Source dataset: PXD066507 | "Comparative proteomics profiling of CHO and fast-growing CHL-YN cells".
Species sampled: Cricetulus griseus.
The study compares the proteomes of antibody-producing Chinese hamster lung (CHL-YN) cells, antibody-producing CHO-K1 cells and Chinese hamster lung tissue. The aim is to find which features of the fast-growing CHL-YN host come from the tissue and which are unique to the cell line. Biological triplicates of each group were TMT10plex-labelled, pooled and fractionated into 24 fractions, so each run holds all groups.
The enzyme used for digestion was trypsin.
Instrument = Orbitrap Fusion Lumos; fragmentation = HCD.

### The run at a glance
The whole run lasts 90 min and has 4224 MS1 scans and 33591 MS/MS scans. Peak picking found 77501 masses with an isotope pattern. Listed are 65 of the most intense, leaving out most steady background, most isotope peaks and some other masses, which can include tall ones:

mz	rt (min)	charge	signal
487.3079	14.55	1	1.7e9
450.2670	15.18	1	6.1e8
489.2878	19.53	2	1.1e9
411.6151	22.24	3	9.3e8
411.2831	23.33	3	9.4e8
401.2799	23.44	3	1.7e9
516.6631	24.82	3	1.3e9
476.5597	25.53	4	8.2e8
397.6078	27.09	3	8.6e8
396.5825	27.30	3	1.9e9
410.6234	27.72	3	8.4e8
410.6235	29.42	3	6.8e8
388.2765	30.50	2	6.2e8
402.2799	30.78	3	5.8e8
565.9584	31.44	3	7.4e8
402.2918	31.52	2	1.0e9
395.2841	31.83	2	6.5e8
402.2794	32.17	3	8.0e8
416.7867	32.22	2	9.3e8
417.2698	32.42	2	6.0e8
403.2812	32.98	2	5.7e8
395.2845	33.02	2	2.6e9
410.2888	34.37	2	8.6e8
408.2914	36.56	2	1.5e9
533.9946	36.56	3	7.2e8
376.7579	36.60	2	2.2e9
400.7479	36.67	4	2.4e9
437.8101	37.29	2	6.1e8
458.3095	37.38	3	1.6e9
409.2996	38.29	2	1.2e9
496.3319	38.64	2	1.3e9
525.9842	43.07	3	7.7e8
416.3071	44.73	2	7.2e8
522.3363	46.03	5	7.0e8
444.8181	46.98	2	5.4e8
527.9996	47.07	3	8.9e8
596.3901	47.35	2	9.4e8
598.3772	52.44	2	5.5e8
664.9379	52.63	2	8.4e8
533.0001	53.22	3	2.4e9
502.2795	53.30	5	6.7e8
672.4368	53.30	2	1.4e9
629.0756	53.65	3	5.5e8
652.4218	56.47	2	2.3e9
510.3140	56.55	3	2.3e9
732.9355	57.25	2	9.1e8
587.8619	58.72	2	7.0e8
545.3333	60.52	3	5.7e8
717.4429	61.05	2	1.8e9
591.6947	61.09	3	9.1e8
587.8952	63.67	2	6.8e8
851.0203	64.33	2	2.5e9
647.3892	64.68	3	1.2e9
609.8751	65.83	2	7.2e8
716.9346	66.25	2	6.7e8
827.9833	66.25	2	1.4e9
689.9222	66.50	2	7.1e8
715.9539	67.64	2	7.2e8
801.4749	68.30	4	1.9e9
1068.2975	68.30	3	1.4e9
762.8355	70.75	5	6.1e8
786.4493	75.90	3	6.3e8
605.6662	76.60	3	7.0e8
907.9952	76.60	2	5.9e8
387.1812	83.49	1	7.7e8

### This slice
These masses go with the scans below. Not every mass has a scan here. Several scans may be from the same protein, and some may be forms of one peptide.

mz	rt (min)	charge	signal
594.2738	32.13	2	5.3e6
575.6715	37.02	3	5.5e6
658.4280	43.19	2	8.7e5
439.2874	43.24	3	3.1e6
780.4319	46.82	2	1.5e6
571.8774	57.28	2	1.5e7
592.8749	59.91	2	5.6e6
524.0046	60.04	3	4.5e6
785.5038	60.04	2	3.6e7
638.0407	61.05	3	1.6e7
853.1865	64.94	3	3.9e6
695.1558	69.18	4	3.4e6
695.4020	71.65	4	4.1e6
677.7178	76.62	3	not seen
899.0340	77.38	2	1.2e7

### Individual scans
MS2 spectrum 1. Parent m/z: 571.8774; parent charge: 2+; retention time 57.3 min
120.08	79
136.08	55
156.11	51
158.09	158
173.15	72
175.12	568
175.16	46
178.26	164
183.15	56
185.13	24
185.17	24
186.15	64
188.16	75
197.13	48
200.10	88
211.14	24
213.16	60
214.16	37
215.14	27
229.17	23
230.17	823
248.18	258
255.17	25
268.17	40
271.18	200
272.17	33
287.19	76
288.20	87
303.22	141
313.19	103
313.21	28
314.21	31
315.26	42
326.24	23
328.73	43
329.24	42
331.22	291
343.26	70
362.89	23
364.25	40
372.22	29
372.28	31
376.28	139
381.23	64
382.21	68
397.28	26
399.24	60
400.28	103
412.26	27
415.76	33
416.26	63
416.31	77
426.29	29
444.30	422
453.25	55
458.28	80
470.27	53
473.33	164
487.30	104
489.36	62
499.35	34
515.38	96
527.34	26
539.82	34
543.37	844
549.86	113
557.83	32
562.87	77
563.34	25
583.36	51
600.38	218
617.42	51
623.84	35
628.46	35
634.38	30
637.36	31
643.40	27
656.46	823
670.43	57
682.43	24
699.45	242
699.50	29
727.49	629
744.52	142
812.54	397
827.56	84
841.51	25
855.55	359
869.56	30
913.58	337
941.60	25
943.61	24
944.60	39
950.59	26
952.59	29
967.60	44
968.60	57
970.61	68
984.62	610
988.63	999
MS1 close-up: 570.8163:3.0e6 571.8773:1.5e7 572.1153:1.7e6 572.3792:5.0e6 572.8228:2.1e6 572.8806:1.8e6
ID: [+229.1629]-TLVLAQIR (confidence 0.99)
Peaks accounted for:
y1: 175.12
y2: 288.20
y3: 416.26
y4: 487.30
y5: 600.38
y6: 699.45
y7: 812.54
b1: 331.22
b2: 444.30
b3: 543.37
b4: 656.46
b5: 727.49
b6: 855.55
y1-NH3: 158.09
y2-NH3: 271.18
y3-NH3: 399.24
y4-NH3: 470.27
y5-NH3: 583.36
y6-NH3: 682.43
b2-H2O: 426.29
a1: 303.22
a2: 416.31
a3: 515.38
a4: 628.46
a5: 699.50
a6: 827.56
p-H2O²⁺: 562.87
internal LA: 185.13
internal LV-CO: 185.17
internal AQ: 200.10
internal LV: 213.16
internal LAQ: 313.19
internal LVL: 326.24
internal LVLA: 397.28
internal VLAQ: 412.26
cleaved tag: 230.17

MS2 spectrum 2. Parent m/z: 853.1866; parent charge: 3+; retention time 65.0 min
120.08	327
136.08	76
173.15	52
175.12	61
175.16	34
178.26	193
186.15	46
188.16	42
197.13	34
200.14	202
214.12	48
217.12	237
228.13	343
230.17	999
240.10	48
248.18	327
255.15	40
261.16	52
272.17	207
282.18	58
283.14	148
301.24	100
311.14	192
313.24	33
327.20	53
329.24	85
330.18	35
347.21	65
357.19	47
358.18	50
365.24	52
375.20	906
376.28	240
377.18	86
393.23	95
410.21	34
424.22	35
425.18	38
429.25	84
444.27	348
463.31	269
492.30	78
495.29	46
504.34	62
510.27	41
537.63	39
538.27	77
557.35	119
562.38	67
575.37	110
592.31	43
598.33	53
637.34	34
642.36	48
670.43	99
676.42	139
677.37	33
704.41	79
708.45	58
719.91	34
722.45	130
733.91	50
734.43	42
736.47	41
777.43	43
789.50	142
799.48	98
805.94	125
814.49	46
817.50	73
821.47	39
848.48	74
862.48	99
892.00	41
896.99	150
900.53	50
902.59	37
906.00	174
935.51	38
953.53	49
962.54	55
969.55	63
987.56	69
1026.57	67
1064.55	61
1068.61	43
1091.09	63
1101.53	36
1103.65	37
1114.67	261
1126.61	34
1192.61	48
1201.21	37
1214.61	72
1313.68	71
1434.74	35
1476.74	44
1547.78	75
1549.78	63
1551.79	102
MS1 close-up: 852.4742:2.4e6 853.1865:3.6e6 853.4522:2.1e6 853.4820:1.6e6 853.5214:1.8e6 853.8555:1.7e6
ID: [+229.1629]-VDIIETSVK[+229.1629]PSILEAQK[+229.1629] (confidence 0.99)
Peaks accounted for:
y1: 376.28
y2: 504.34
y3: 575.37
y4: 704.41
y5: 817.50
y8: 1114.67
y9²⁺: 736.47
b1: 329.24
b2: 444.27
b3: 557.35
b4: 670.43
b5: 799.48
b6: 900.53
b7: 987.56
b9²⁺: 722.45
b11²⁺: 814.49
b7-H2O: 969.55
b8-H2O: 1068.61
a1: 301.24
cleaved tag: 230.17

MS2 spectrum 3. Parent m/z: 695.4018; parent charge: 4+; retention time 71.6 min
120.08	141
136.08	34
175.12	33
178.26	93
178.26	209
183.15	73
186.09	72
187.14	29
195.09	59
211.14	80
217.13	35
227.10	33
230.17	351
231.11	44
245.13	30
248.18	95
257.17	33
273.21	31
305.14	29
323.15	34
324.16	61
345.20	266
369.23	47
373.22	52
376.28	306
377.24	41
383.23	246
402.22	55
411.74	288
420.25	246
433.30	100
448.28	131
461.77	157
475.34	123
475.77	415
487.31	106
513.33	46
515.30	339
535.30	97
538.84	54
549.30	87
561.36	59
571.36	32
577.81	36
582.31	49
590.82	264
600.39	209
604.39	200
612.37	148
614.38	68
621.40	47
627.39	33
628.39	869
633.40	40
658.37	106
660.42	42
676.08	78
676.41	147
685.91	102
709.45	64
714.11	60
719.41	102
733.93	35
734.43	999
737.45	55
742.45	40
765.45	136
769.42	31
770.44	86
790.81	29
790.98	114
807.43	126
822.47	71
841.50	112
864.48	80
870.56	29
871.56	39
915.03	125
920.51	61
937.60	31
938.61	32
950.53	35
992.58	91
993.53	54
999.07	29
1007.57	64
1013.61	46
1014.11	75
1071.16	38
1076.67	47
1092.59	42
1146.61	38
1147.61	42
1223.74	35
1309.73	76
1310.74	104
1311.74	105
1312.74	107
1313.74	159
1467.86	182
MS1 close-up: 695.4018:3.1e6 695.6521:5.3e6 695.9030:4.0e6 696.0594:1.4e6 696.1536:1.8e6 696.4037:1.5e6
ID: [+229.1629]-N[+0.9840]GLLHGQFTLPFFK[+229.1629]DEVK[+229.1629] (confidence 0.99)
Peaks accounted for:
y1: 376.28
y2: 475.34
y3: 604.39
y4: 719.41
y5: 1076.67
y5²⁺: 538.84
y6: 1223.74
y6²⁺: 612.37
y7²⁺: 685.91
y8: 1467.86
y8²⁺: 734.43
y9²⁺: 790.98
y10²⁺: 841.50
y11²⁺: 915.03
y13²⁺: 1007.57
b1: 345.20
b2: 402.22
b3: 515.30
b4: 628.39
b5: 765.45
b5²⁺: 383.23
b6: 822.47
b6²⁺: 411.74
b7: 950.53
b7²⁺: 475.77
b8²⁺: 549.30
b10: 1311.74
y13-NH3²⁺: 999.07
b9-H2O²⁺: 590.82
b12-H2O²⁺: 769.42
a3: 487.31
a4: 600.39
a5: 737.45
internal LP-CO: 183.15
internal GQ: 186.09
internal HG: 195.09
internal LP: 211.14
internal PF-CO: 217.13
internal PF: 245.13
internal HGQ: 323.15
internal PFFK[+229.1629]D: 864.48
internal PFFK[+229.1629]DE: 993.53
imm(F): 120.08
cleaved tag: 230.17
b10 iso1: 1312.74
b10 iso2: 1313.74

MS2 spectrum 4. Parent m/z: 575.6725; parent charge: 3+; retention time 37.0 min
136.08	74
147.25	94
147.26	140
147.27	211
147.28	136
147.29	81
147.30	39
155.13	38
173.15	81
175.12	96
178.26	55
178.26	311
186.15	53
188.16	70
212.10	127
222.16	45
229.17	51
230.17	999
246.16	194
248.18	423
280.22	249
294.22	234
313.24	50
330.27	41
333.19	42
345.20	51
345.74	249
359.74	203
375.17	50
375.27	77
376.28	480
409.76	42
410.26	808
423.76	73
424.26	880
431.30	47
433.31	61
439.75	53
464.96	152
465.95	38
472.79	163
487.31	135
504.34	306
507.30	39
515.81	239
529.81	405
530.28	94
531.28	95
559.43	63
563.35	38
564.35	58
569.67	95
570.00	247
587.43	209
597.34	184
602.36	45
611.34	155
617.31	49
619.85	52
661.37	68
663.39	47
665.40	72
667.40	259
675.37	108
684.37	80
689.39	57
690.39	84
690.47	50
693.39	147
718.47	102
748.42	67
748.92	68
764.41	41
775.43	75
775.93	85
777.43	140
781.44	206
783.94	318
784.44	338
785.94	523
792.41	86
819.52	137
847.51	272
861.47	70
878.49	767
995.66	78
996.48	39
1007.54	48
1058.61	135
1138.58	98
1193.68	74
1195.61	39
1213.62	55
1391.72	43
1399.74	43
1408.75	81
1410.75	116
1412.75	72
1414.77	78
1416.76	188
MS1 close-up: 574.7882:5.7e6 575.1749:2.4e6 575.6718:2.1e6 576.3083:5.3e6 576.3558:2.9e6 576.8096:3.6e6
ID: [+229.1629]-K[+229.1629]MEPNYQK[+229.1629] (confidence 0.99)
Peaks accounted for:
y1: 376.28
y2: 504.34
y3: 667.40
y4: 781.44
y5: 878.49
y5²⁺: 439.75
y6: 1007.54
y7: 1138.58
b1: 587.43
b1²⁺: 294.22
b2: 718.47
b2²⁺: 359.74
b3: 847.51
b3²⁺: 424.26
b4²⁺: 472.79
b5: 1058.61
b5²⁺: 529.81
b6²⁺: 611.34
b7²⁺: 675.37
y2-NH3: 487.31
y4-NH3: 764.41
y5-NH3: 861.47
a1: 559.43
a2: 690.47
a3: 819.52
p-H2O³⁺: 569.67
p-NH3³⁺: 570.00
internal PNY: 375.17
imm(Y): 136.08
cleaved tag: 230.17

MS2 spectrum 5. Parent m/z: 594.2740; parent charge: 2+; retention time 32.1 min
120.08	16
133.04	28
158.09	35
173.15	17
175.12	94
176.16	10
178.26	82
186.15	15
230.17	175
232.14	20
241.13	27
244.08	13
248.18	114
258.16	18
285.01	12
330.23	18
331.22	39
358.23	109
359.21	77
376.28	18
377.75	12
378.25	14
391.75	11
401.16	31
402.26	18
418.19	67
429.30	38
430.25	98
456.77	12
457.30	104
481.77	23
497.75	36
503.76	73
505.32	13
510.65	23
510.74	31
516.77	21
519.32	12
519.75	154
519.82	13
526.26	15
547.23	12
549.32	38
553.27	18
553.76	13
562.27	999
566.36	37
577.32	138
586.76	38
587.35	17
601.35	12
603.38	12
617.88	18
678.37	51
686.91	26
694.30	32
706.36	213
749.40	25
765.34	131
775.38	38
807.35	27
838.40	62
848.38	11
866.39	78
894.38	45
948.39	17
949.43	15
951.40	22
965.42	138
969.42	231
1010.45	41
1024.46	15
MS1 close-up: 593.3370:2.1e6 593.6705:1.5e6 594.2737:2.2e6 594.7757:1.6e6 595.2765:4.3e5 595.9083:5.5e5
ID: [+229.1629]-EAFEC[+57.0215]M[+15.9949]R (confidence 0.98)
Peaks accounted for:
y1: 175.12
b1: 359.21
b2: 430.25
b3: 577.32
b4: 706.36
b5: 866.39
y1-NH3: 158.09
y2-CH4SO: 258.16
y3-CH4SO: 418.19
y4-CH4SO: 547.23
y5-CH4SO: 694.30
y6-CH4SO: 765.34
b5-H2O: 848.38
b6-CH4SO: 949.43
a1: 331.22
a2: 402.26
a3: 549.32
a4: 678.37
a5: 838.40
p-CH4SO²⁺: 562.27
imm(F): 120.08
imm(C(cam)): 133.04
cleaved tag: 230.17

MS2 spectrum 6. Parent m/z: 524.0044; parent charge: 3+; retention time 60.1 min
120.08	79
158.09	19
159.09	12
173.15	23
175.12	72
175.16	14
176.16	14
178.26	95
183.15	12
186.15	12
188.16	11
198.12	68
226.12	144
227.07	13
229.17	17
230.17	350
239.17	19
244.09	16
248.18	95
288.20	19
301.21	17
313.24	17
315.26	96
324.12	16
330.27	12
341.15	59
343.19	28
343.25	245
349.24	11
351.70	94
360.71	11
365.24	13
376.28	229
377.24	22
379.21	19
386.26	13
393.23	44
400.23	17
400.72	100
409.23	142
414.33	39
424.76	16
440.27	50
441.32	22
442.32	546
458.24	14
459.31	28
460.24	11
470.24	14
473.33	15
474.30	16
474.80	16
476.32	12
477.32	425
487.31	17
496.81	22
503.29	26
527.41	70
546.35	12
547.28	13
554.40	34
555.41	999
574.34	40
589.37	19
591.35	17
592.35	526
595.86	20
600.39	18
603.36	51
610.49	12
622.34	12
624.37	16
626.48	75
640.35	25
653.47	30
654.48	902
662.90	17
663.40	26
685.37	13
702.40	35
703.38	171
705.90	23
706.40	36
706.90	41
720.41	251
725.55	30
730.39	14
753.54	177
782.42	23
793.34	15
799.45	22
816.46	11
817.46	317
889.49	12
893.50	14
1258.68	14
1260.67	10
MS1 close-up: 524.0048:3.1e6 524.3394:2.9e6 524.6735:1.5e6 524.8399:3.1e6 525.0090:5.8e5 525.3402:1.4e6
ID: [+229.1629]-IVIVVPQDTK[+229.1629] (confidence 0.99)
Peaks accounted for:
y1: 376.28
y2: 477.32
y2²⁺: 239.17
y3: 592.35
y4: 720.41
y4²⁺: 360.71
y5: 817.46
y5²⁺: 409.23
b1: 343.25
b2: 442.32
b3: 555.41
b4: 654.48
b5: 753.54
y2-H2O: 459.31
y3-H2O: 574.34
y4-H2O: 702.40
y4-NH3: 703.38
y4-H2O²⁺: 351.70
y5-H2O: 799.45
y5-H2O²⁺: 400.23
y5-NH3²⁺: 400.72
a1: 315.26
a2: 414.33
a3: 527.41
a4: 626.48
a5: 725.55
internal PQ-CO: 198.12
internal PQ: 226.12
internal QD: 244.09
internal PQD: 341.15
cleaved tag: 230.17

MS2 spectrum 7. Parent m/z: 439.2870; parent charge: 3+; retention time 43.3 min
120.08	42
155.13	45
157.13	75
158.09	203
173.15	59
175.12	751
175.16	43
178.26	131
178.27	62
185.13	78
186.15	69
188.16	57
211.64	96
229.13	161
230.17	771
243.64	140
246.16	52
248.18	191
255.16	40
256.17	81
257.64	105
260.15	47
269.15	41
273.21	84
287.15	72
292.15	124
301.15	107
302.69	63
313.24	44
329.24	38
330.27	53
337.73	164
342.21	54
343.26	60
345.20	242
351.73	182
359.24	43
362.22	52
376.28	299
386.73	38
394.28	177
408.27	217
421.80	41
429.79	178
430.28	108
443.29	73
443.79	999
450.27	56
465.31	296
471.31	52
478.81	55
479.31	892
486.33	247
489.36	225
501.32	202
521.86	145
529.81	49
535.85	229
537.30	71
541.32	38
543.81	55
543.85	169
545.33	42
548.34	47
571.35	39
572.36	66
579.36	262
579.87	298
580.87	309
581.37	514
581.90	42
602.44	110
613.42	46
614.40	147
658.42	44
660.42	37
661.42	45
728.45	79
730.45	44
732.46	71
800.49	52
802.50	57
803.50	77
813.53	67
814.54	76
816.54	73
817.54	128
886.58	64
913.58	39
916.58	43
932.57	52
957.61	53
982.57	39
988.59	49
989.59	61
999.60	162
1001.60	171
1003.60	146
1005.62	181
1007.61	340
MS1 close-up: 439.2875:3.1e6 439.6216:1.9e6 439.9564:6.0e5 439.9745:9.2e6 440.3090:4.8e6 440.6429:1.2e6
ID: [+229.1629]-DK[+229.1629]IAALAR (confidence 0.99)
Peaks accounted for:
y1: 175.12
y2: 246.16
y3: 359.24
y4: 430.28
y5: 501.32
y6: 614.40
y7²⁺: 486.33
b1: 345.20
b2²⁺: 351.73
b3²⁺: 408.27
b4: 886.58
b4²⁺: 443.79
b5: 957.61
b5²⁺: 479.31
b6²⁺: 535.85
y1-NH3: 158.09
y2-NH3: 229.13
y3-NH3: 342.21
internal IAA: 256.17
internal K[+229.1629]IAA: 613.42
cleaved tag: 230.17

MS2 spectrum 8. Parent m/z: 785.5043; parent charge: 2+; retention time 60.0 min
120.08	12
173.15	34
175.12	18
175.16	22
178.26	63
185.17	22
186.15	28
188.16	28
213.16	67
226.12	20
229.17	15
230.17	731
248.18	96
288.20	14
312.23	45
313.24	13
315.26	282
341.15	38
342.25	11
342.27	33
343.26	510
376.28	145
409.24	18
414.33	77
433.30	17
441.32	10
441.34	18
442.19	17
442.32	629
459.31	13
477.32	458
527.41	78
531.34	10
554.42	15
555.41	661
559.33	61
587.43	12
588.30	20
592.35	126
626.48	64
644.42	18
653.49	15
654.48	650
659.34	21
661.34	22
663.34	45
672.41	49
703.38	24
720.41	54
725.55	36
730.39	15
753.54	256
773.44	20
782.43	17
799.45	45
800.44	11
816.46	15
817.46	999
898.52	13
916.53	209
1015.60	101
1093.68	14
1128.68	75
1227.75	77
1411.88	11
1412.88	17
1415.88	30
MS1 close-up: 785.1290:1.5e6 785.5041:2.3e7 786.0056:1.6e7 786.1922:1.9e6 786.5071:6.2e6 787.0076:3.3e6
Same neutral mass as scan 6, in a different charge state and at about the same time. Shared peaks include that scan's b4, b5, y1, y2, y3, y4, y5 and y5²⁺.
ID: [+229.1629]-IVIVVPQDTK[+229.1629] (confidence 0.99)
Peaks accounted for:
y1: 376.28
y2: 477.32
y3: 592.35
y4: 720.41
y5: 817.46
y5²⁺: 409.24
y6: 916.53
y7: 1015.60
y8: 1128.68
y9: 1227.75
b1: 343.26
b2: 442.32
b3: 555.41
b4: 654.48
b5: 753.54
b8: 1093.68
y2-H2O: 459.31
y4-NH3: 703.38
y5-H2O: 799.45
y5-NH3: 800.44
y6-H2O: 898.52
a1: 315.26
a2: 414.33
a3: 527.41
a4: 626.48
a5: 725.55
internal VI-CO: 185.17
internal VI: 213.16
internal PQ: 226.12
internal VIV: 312.23
internal PQD: 341.15
internal PQDT: 442.19
cleaved tag: 230.17

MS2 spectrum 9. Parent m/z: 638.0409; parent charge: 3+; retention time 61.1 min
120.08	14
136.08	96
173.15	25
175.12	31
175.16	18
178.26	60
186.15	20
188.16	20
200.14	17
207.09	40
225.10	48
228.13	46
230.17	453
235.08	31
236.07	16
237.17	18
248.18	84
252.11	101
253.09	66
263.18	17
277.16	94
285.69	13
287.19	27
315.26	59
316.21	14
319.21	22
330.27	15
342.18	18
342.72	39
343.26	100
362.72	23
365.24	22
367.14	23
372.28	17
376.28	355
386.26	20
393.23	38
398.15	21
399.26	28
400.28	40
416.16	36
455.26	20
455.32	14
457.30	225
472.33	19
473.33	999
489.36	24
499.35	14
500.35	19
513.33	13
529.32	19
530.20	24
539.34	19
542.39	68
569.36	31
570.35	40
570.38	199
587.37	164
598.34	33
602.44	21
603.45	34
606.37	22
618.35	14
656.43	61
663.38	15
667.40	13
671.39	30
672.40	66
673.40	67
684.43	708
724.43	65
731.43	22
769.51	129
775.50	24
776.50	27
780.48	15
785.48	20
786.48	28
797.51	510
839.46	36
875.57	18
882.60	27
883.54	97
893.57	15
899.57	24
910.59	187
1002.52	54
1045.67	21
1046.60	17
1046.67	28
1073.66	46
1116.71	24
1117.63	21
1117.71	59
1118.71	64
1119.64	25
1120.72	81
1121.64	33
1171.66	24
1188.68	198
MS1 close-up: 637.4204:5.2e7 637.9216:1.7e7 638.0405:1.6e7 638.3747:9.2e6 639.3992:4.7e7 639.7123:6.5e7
ID: [+229.1629]-INLNLIYDHNPK[+229.1629] (confidence 0.99)
Peaks accounted for:
y1: 376.28
y2: 473.33
y2²⁺: 237.17
y3: 587.37
y4: 724.43
y4²⁺: 362.72
y5: 839.46
y6: 1002.52
b1: 343.26
b2: 457.30
b3: 570.38
b4: 684.43
b5: 797.51
b6: 910.59
b7: 1073.66
b8: 1188.68
b9²⁺: 663.38
y2-H2O: 455.32
y3-H2O: 569.36
y3-NH3: 570.35
b4-NH3: 667.40
b5-NH3: 780.48
b6-NH3: 893.57
b8-NH3: 1171.66
a1: 315.26
a3: 542.39
a4: 656.43
a5: 769.51
a6: 882.60
a7: 1045.67
internal NL-CO: 200.14
internal DH-CO: 225.10
internal NL: 228.13
internal HN: 252.11
internal DH: 253.09
internal NLN: 342.18
internal DHN: 367.14
internal YDH: 416.16
internal NLNL: 455.26
internal YDHN: 530.20
imm(Y): 136.08
cleaved tag: 230.17
Another precursor seems to contribute: [+229.1629]-YPQLLSGIR (2+, m/z 638.39): y1 175.12, b3 618.35, b4 731.43, y7 786.48, y8 883.54

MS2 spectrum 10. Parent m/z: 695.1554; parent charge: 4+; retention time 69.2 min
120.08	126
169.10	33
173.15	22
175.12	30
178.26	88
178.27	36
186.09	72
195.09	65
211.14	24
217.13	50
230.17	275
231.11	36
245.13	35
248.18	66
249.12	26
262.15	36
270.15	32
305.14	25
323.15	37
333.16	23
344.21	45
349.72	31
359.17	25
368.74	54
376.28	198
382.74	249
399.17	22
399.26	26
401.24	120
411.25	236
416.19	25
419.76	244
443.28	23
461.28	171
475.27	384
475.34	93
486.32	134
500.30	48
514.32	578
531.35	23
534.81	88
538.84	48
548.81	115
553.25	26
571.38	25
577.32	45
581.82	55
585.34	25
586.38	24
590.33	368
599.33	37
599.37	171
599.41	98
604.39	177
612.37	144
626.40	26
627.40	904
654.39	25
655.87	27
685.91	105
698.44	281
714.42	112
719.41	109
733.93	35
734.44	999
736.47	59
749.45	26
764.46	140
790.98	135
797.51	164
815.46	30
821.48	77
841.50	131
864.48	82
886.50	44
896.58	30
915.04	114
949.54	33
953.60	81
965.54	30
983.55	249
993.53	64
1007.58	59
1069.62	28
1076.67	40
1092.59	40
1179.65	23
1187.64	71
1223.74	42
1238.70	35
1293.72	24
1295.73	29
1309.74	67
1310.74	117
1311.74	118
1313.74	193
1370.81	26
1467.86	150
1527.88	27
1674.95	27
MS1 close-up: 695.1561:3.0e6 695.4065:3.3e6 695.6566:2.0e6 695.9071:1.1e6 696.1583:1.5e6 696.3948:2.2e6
Relative to scan 3, this peptide measures about 0.99 Da lighter. The peaks in common include scan 3's y6²⁺, y7²⁺, y8, y8²⁺, y9²⁺, y10²⁺, y11²⁺ and y13²⁺. Moved by the same mass: that scan's b1 to 344.21, b2 to 401.24, b3 to 514.32, b4 to 627.40, b5 to 764.46.
ID: [+229.1629]-NGLLHGQFTLPFFK[+229.1629]DEVK[+229.1629] (confidence 0.99)
Peaks accounted for:
y1: 376.28
y2: 475.34
y3: 604.39
y4: 719.41
y5: 1076.67
y5²⁺: 538.84
y6: 1223.74
y6²⁺: 612.37
y7: 1370.81
y7²⁺: 685.91
y8: 1467.86
y8²⁺: 734.44
y9²⁺: 790.98
y10²⁺: 841.50
y11²⁺: 915.04
y13²⁺: 1007.58
b1: 344.21
b2: 401.24
b3: 514.32
b4: 627.40
b5: 764.46
b5²⁺: 382.74
b6: 821.48
b6²⁺: 411.25
b7: 949.54
b7²⁺: 475.27
b8²⁺: 548.81
b9²⁺: 599.33
b10: 1310.74
b10²⁺: 655.87
y3-H2O: 586.38
b9-H2O: 1179.65
b9-H2O²⁺: 590.33
b10-NH3: 1293.72
a3: 486.32
a4: 599.41
a5: 736.47
internal GQ: 186.09
internal HG: 195.09
internal LP: 211.14
internal PF-CO: 217.13
internal FT-H2O: 231.11
internal PF: 245.13
internal FT: 249.12
internal HGQ: 323.15
internal GQF: 333.16
internal PFFK[+229.1629]: 749.45
internal PFFK[+229.1629]D: 864.48
internal PFFK[+229.1629]DE: 993.53
imm(F): 120.08
cleaved tag: 230.17
b10 iso1: 1311.74

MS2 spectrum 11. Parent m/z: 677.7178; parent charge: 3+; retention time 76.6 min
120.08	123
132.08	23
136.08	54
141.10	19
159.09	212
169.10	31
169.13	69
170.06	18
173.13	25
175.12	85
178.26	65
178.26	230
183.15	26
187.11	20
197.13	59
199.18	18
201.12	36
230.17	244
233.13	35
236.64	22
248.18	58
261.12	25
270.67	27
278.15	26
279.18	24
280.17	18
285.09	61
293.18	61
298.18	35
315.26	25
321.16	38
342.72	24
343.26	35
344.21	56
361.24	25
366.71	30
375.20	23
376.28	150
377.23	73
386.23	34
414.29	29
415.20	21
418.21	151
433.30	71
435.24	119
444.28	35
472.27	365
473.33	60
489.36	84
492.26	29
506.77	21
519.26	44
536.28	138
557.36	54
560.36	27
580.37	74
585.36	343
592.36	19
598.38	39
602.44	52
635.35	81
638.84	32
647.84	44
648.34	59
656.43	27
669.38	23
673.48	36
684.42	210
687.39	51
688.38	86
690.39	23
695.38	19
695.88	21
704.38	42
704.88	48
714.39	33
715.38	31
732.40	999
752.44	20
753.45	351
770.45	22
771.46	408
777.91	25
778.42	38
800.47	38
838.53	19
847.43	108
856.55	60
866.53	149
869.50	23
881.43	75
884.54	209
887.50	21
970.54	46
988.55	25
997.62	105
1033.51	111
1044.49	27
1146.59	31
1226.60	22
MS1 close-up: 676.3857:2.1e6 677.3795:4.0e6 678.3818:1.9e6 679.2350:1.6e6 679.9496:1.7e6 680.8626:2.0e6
ID: [+229.1629]-NQIVSLLWDPVTPYR with an M+1 precursor (confidence 0.99)
Peaks accounted for:
y1: 175.12
y3: 435.24
y4: 536.28
y5: 635.35
y6: 732.40
y6²⁺: 366.71
y7: 847.43
y8: 1033.51
y9: 1146.59
b1: 344.21
b2: 472.27
b3: 585.36
b4: 684.42
b5: 771.46
b6: 884.54
b7: 997.62
y2-NH3: 321.16
y3-NH3: 418.21
y4-NH3: 519.26
y6-H2O: 714.39
y6-NH3: 715.38
b5-H2O: 753.45
b6-H2O: 866.53
a2: 444.28
a3: 557.36
a4: 656.43
a6: 856.55
internal VS-H2O: 169.10
internal PV-CO: 169.13
internal SL-CO: 173.13
internal VS: 187.11
internal PV: 197.13
internal SL: 201.12
internal PY-CO: 233.13
internal PY: 261.12
internal PVT-H2O: 280.17
internal PVT: 298.18
internal LWD: 415.20
imm(Y): 136.08
imm(W): 159.09
cleaved tag: 230.17

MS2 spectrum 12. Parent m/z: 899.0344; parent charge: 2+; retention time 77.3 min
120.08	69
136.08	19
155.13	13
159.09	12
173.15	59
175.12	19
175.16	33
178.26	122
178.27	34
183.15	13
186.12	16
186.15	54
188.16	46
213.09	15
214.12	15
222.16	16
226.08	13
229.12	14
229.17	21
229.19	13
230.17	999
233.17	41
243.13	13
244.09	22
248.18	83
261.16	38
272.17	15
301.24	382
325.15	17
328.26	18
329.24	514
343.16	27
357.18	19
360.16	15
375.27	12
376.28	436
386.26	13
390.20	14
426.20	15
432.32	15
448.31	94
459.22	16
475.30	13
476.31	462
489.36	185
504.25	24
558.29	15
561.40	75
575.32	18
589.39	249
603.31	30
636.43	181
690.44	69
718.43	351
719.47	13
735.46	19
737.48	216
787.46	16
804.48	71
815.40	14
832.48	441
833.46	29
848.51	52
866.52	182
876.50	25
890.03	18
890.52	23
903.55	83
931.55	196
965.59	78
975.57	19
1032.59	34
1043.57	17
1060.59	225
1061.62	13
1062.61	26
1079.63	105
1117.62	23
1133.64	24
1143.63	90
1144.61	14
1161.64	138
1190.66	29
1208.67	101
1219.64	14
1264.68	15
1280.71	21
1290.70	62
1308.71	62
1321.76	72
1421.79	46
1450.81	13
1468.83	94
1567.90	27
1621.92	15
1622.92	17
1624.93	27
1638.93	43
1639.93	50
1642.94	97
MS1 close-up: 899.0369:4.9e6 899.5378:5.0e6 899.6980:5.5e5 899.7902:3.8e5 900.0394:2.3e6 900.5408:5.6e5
ID: [+229.1629]-VFLENVETFIK[+229.1629] (confidence 0.99)
Peaks accounted for:
y1: 376.28
y2: 489.36
y3: 636.43
y4: 737.48
y5: 866.52
y6: 965.59
y7: 1079.63
y8: 1208.67
y9: 1321.76
y10: 1468.83
b1: 329.24
b2: 476.31
b3: 589.39
b4: 718.43
b5: 832.48
b6: 931.55
b7: 1060.59
b8: 1161.64
b9: 1308.71
b10: 1421.79
y4-H2O: 719.47
y5-H2O: 848.51
y7-H2O: 1061.62
y7-NH3: 1062.61
y8-H2O: 1190.66
y10-H2O: 1450.81
b7-NH3: 1043.57
b8-H2O: 1143.63
b8-NH3: 1144.61
b9-H2O: 1290.70
a1: 301.24
a2: 448.31
a3: 561.40
a4: 690.44
a5: 804.48
a6: 903.55
a7: 1032.59
a8: 1133.64
a9: 1280.71
p-H2O²⁺: 890.03
p-NH3²⁺: 890.52
internal NV-CO: 186.12
internal NV: 214.12
internal EN-H2O: 226.08
internal VE: 229.12
internal FL-CO: 233.17
internal LE: 243.13
internal EN: 244.09
internal FL: 261.16
internal ENV-H2O: 325.15
internal ENV: 343.16
internal LEN: 357.18
internal FLE: 390.20
internal FLEN: 504.25
imm(F): 120.08
cleaved tag: 230.17

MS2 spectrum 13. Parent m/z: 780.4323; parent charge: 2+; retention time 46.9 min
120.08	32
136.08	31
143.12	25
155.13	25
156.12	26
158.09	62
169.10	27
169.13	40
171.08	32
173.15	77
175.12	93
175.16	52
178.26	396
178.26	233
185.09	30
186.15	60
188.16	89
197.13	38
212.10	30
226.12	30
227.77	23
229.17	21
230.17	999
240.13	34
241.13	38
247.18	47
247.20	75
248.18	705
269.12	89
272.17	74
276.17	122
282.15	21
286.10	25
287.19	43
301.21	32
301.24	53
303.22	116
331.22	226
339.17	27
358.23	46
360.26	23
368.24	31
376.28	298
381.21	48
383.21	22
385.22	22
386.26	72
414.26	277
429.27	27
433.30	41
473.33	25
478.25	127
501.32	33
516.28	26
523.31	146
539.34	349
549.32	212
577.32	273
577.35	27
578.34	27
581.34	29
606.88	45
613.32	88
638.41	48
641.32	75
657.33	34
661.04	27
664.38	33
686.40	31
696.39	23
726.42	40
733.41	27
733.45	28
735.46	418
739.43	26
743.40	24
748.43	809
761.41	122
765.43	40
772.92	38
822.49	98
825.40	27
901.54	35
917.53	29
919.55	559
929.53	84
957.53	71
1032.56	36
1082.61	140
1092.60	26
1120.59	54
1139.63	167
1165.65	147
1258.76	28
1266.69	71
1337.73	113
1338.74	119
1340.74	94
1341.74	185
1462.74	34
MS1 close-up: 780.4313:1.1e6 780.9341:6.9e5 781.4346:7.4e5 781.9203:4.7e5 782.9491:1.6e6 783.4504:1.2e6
ID: [+229.1629]-TM[+15.9949]YPSPVYK[+229.1629] (confidence 0.99)
Peaks accounted for:
y1: 376.28
y2: 539.34
y3: 638.41
y4: 735.46
y4²⁺: 368.24
y5: 822.49
y6: 919.55
y7: 1082.61
b1: 331.22
b2: 478.25
b3: 641.32
b5: 825.40
y6-H2O: 901.54
y8-CH4SO: 1165.65
b2-CH4SO: 414.26
b3-CH4SO: 577.32
b5-CH4SO: 761.41
b7-CH4SO: 957.53
b8-CH4SO: 1120.59
a1: 303.22
a3: 613.32
p-CH4SO²⁺: 748.43
internal PSP: 282.15
internal PSPV: 381.21
imm(Y): 136.08
cleaved tag: 230.17

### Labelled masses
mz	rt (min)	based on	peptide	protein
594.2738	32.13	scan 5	[+229.1629]-EAFEC[+57.0215]M[+15.9949]R	Elp1
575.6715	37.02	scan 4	[+229.1629]-K[+229.1629]MEPNYQK[+229.1629]	Elp1
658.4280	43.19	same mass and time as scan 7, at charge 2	[+229.1629]-DK[+229.1629]IAALAR	Elp1
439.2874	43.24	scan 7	[+229.1629]-DK[+229.1629]IAALAR	Elp1
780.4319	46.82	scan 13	[+229.1629]-TM[+15.9949]YPSPVYK[+229.1629]	Elp1
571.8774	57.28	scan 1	[+229.1629]-TLVLAQIR	Elp1
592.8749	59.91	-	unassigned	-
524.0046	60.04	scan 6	[+229.1629]-IVIVVPQDTK[+229.1629]	Elp1
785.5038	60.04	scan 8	[+229.1629]-IVIVVPQDTK[+229.1629]	Elp1
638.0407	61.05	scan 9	[+229.1629]-INLNLIYDHNPK[+229.1629]	Elp1
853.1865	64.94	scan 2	[+229.1629]-VDIIETSVK[+229.1629]PSILEAQK[+229.1629]	Elp1
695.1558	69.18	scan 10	[+229.1629]-NGLLHGQFTLPFFK[+229.1629]DEVK[+229.1629]	Elp1
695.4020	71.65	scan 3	[+229.1629]-N[+0.9840]GLLHGQFTLPFFK[+229.1629]DEVK[+229.1629]	Elp1
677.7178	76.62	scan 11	[+229.1629]-NQIVSLLWDPVTPYR with an M+1 precursor	Elp1
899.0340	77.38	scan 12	[+229.1629]-VFLENVETFIK[+229.1629]	Elp1

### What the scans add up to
- Scans 1, 2, 3, 4, 5, 6, 7, 8, 9, 10, 11, 12 and 13: 11 peptides of Elongator complex protein 1 (Elp1, G3H9F5). These scans cover residues 271-288, 344-358, 697-706, 723-730, 740-746, 750-772, 795-803, 926-933, 1043-1050 and 1102-1118 of its 1331 residues.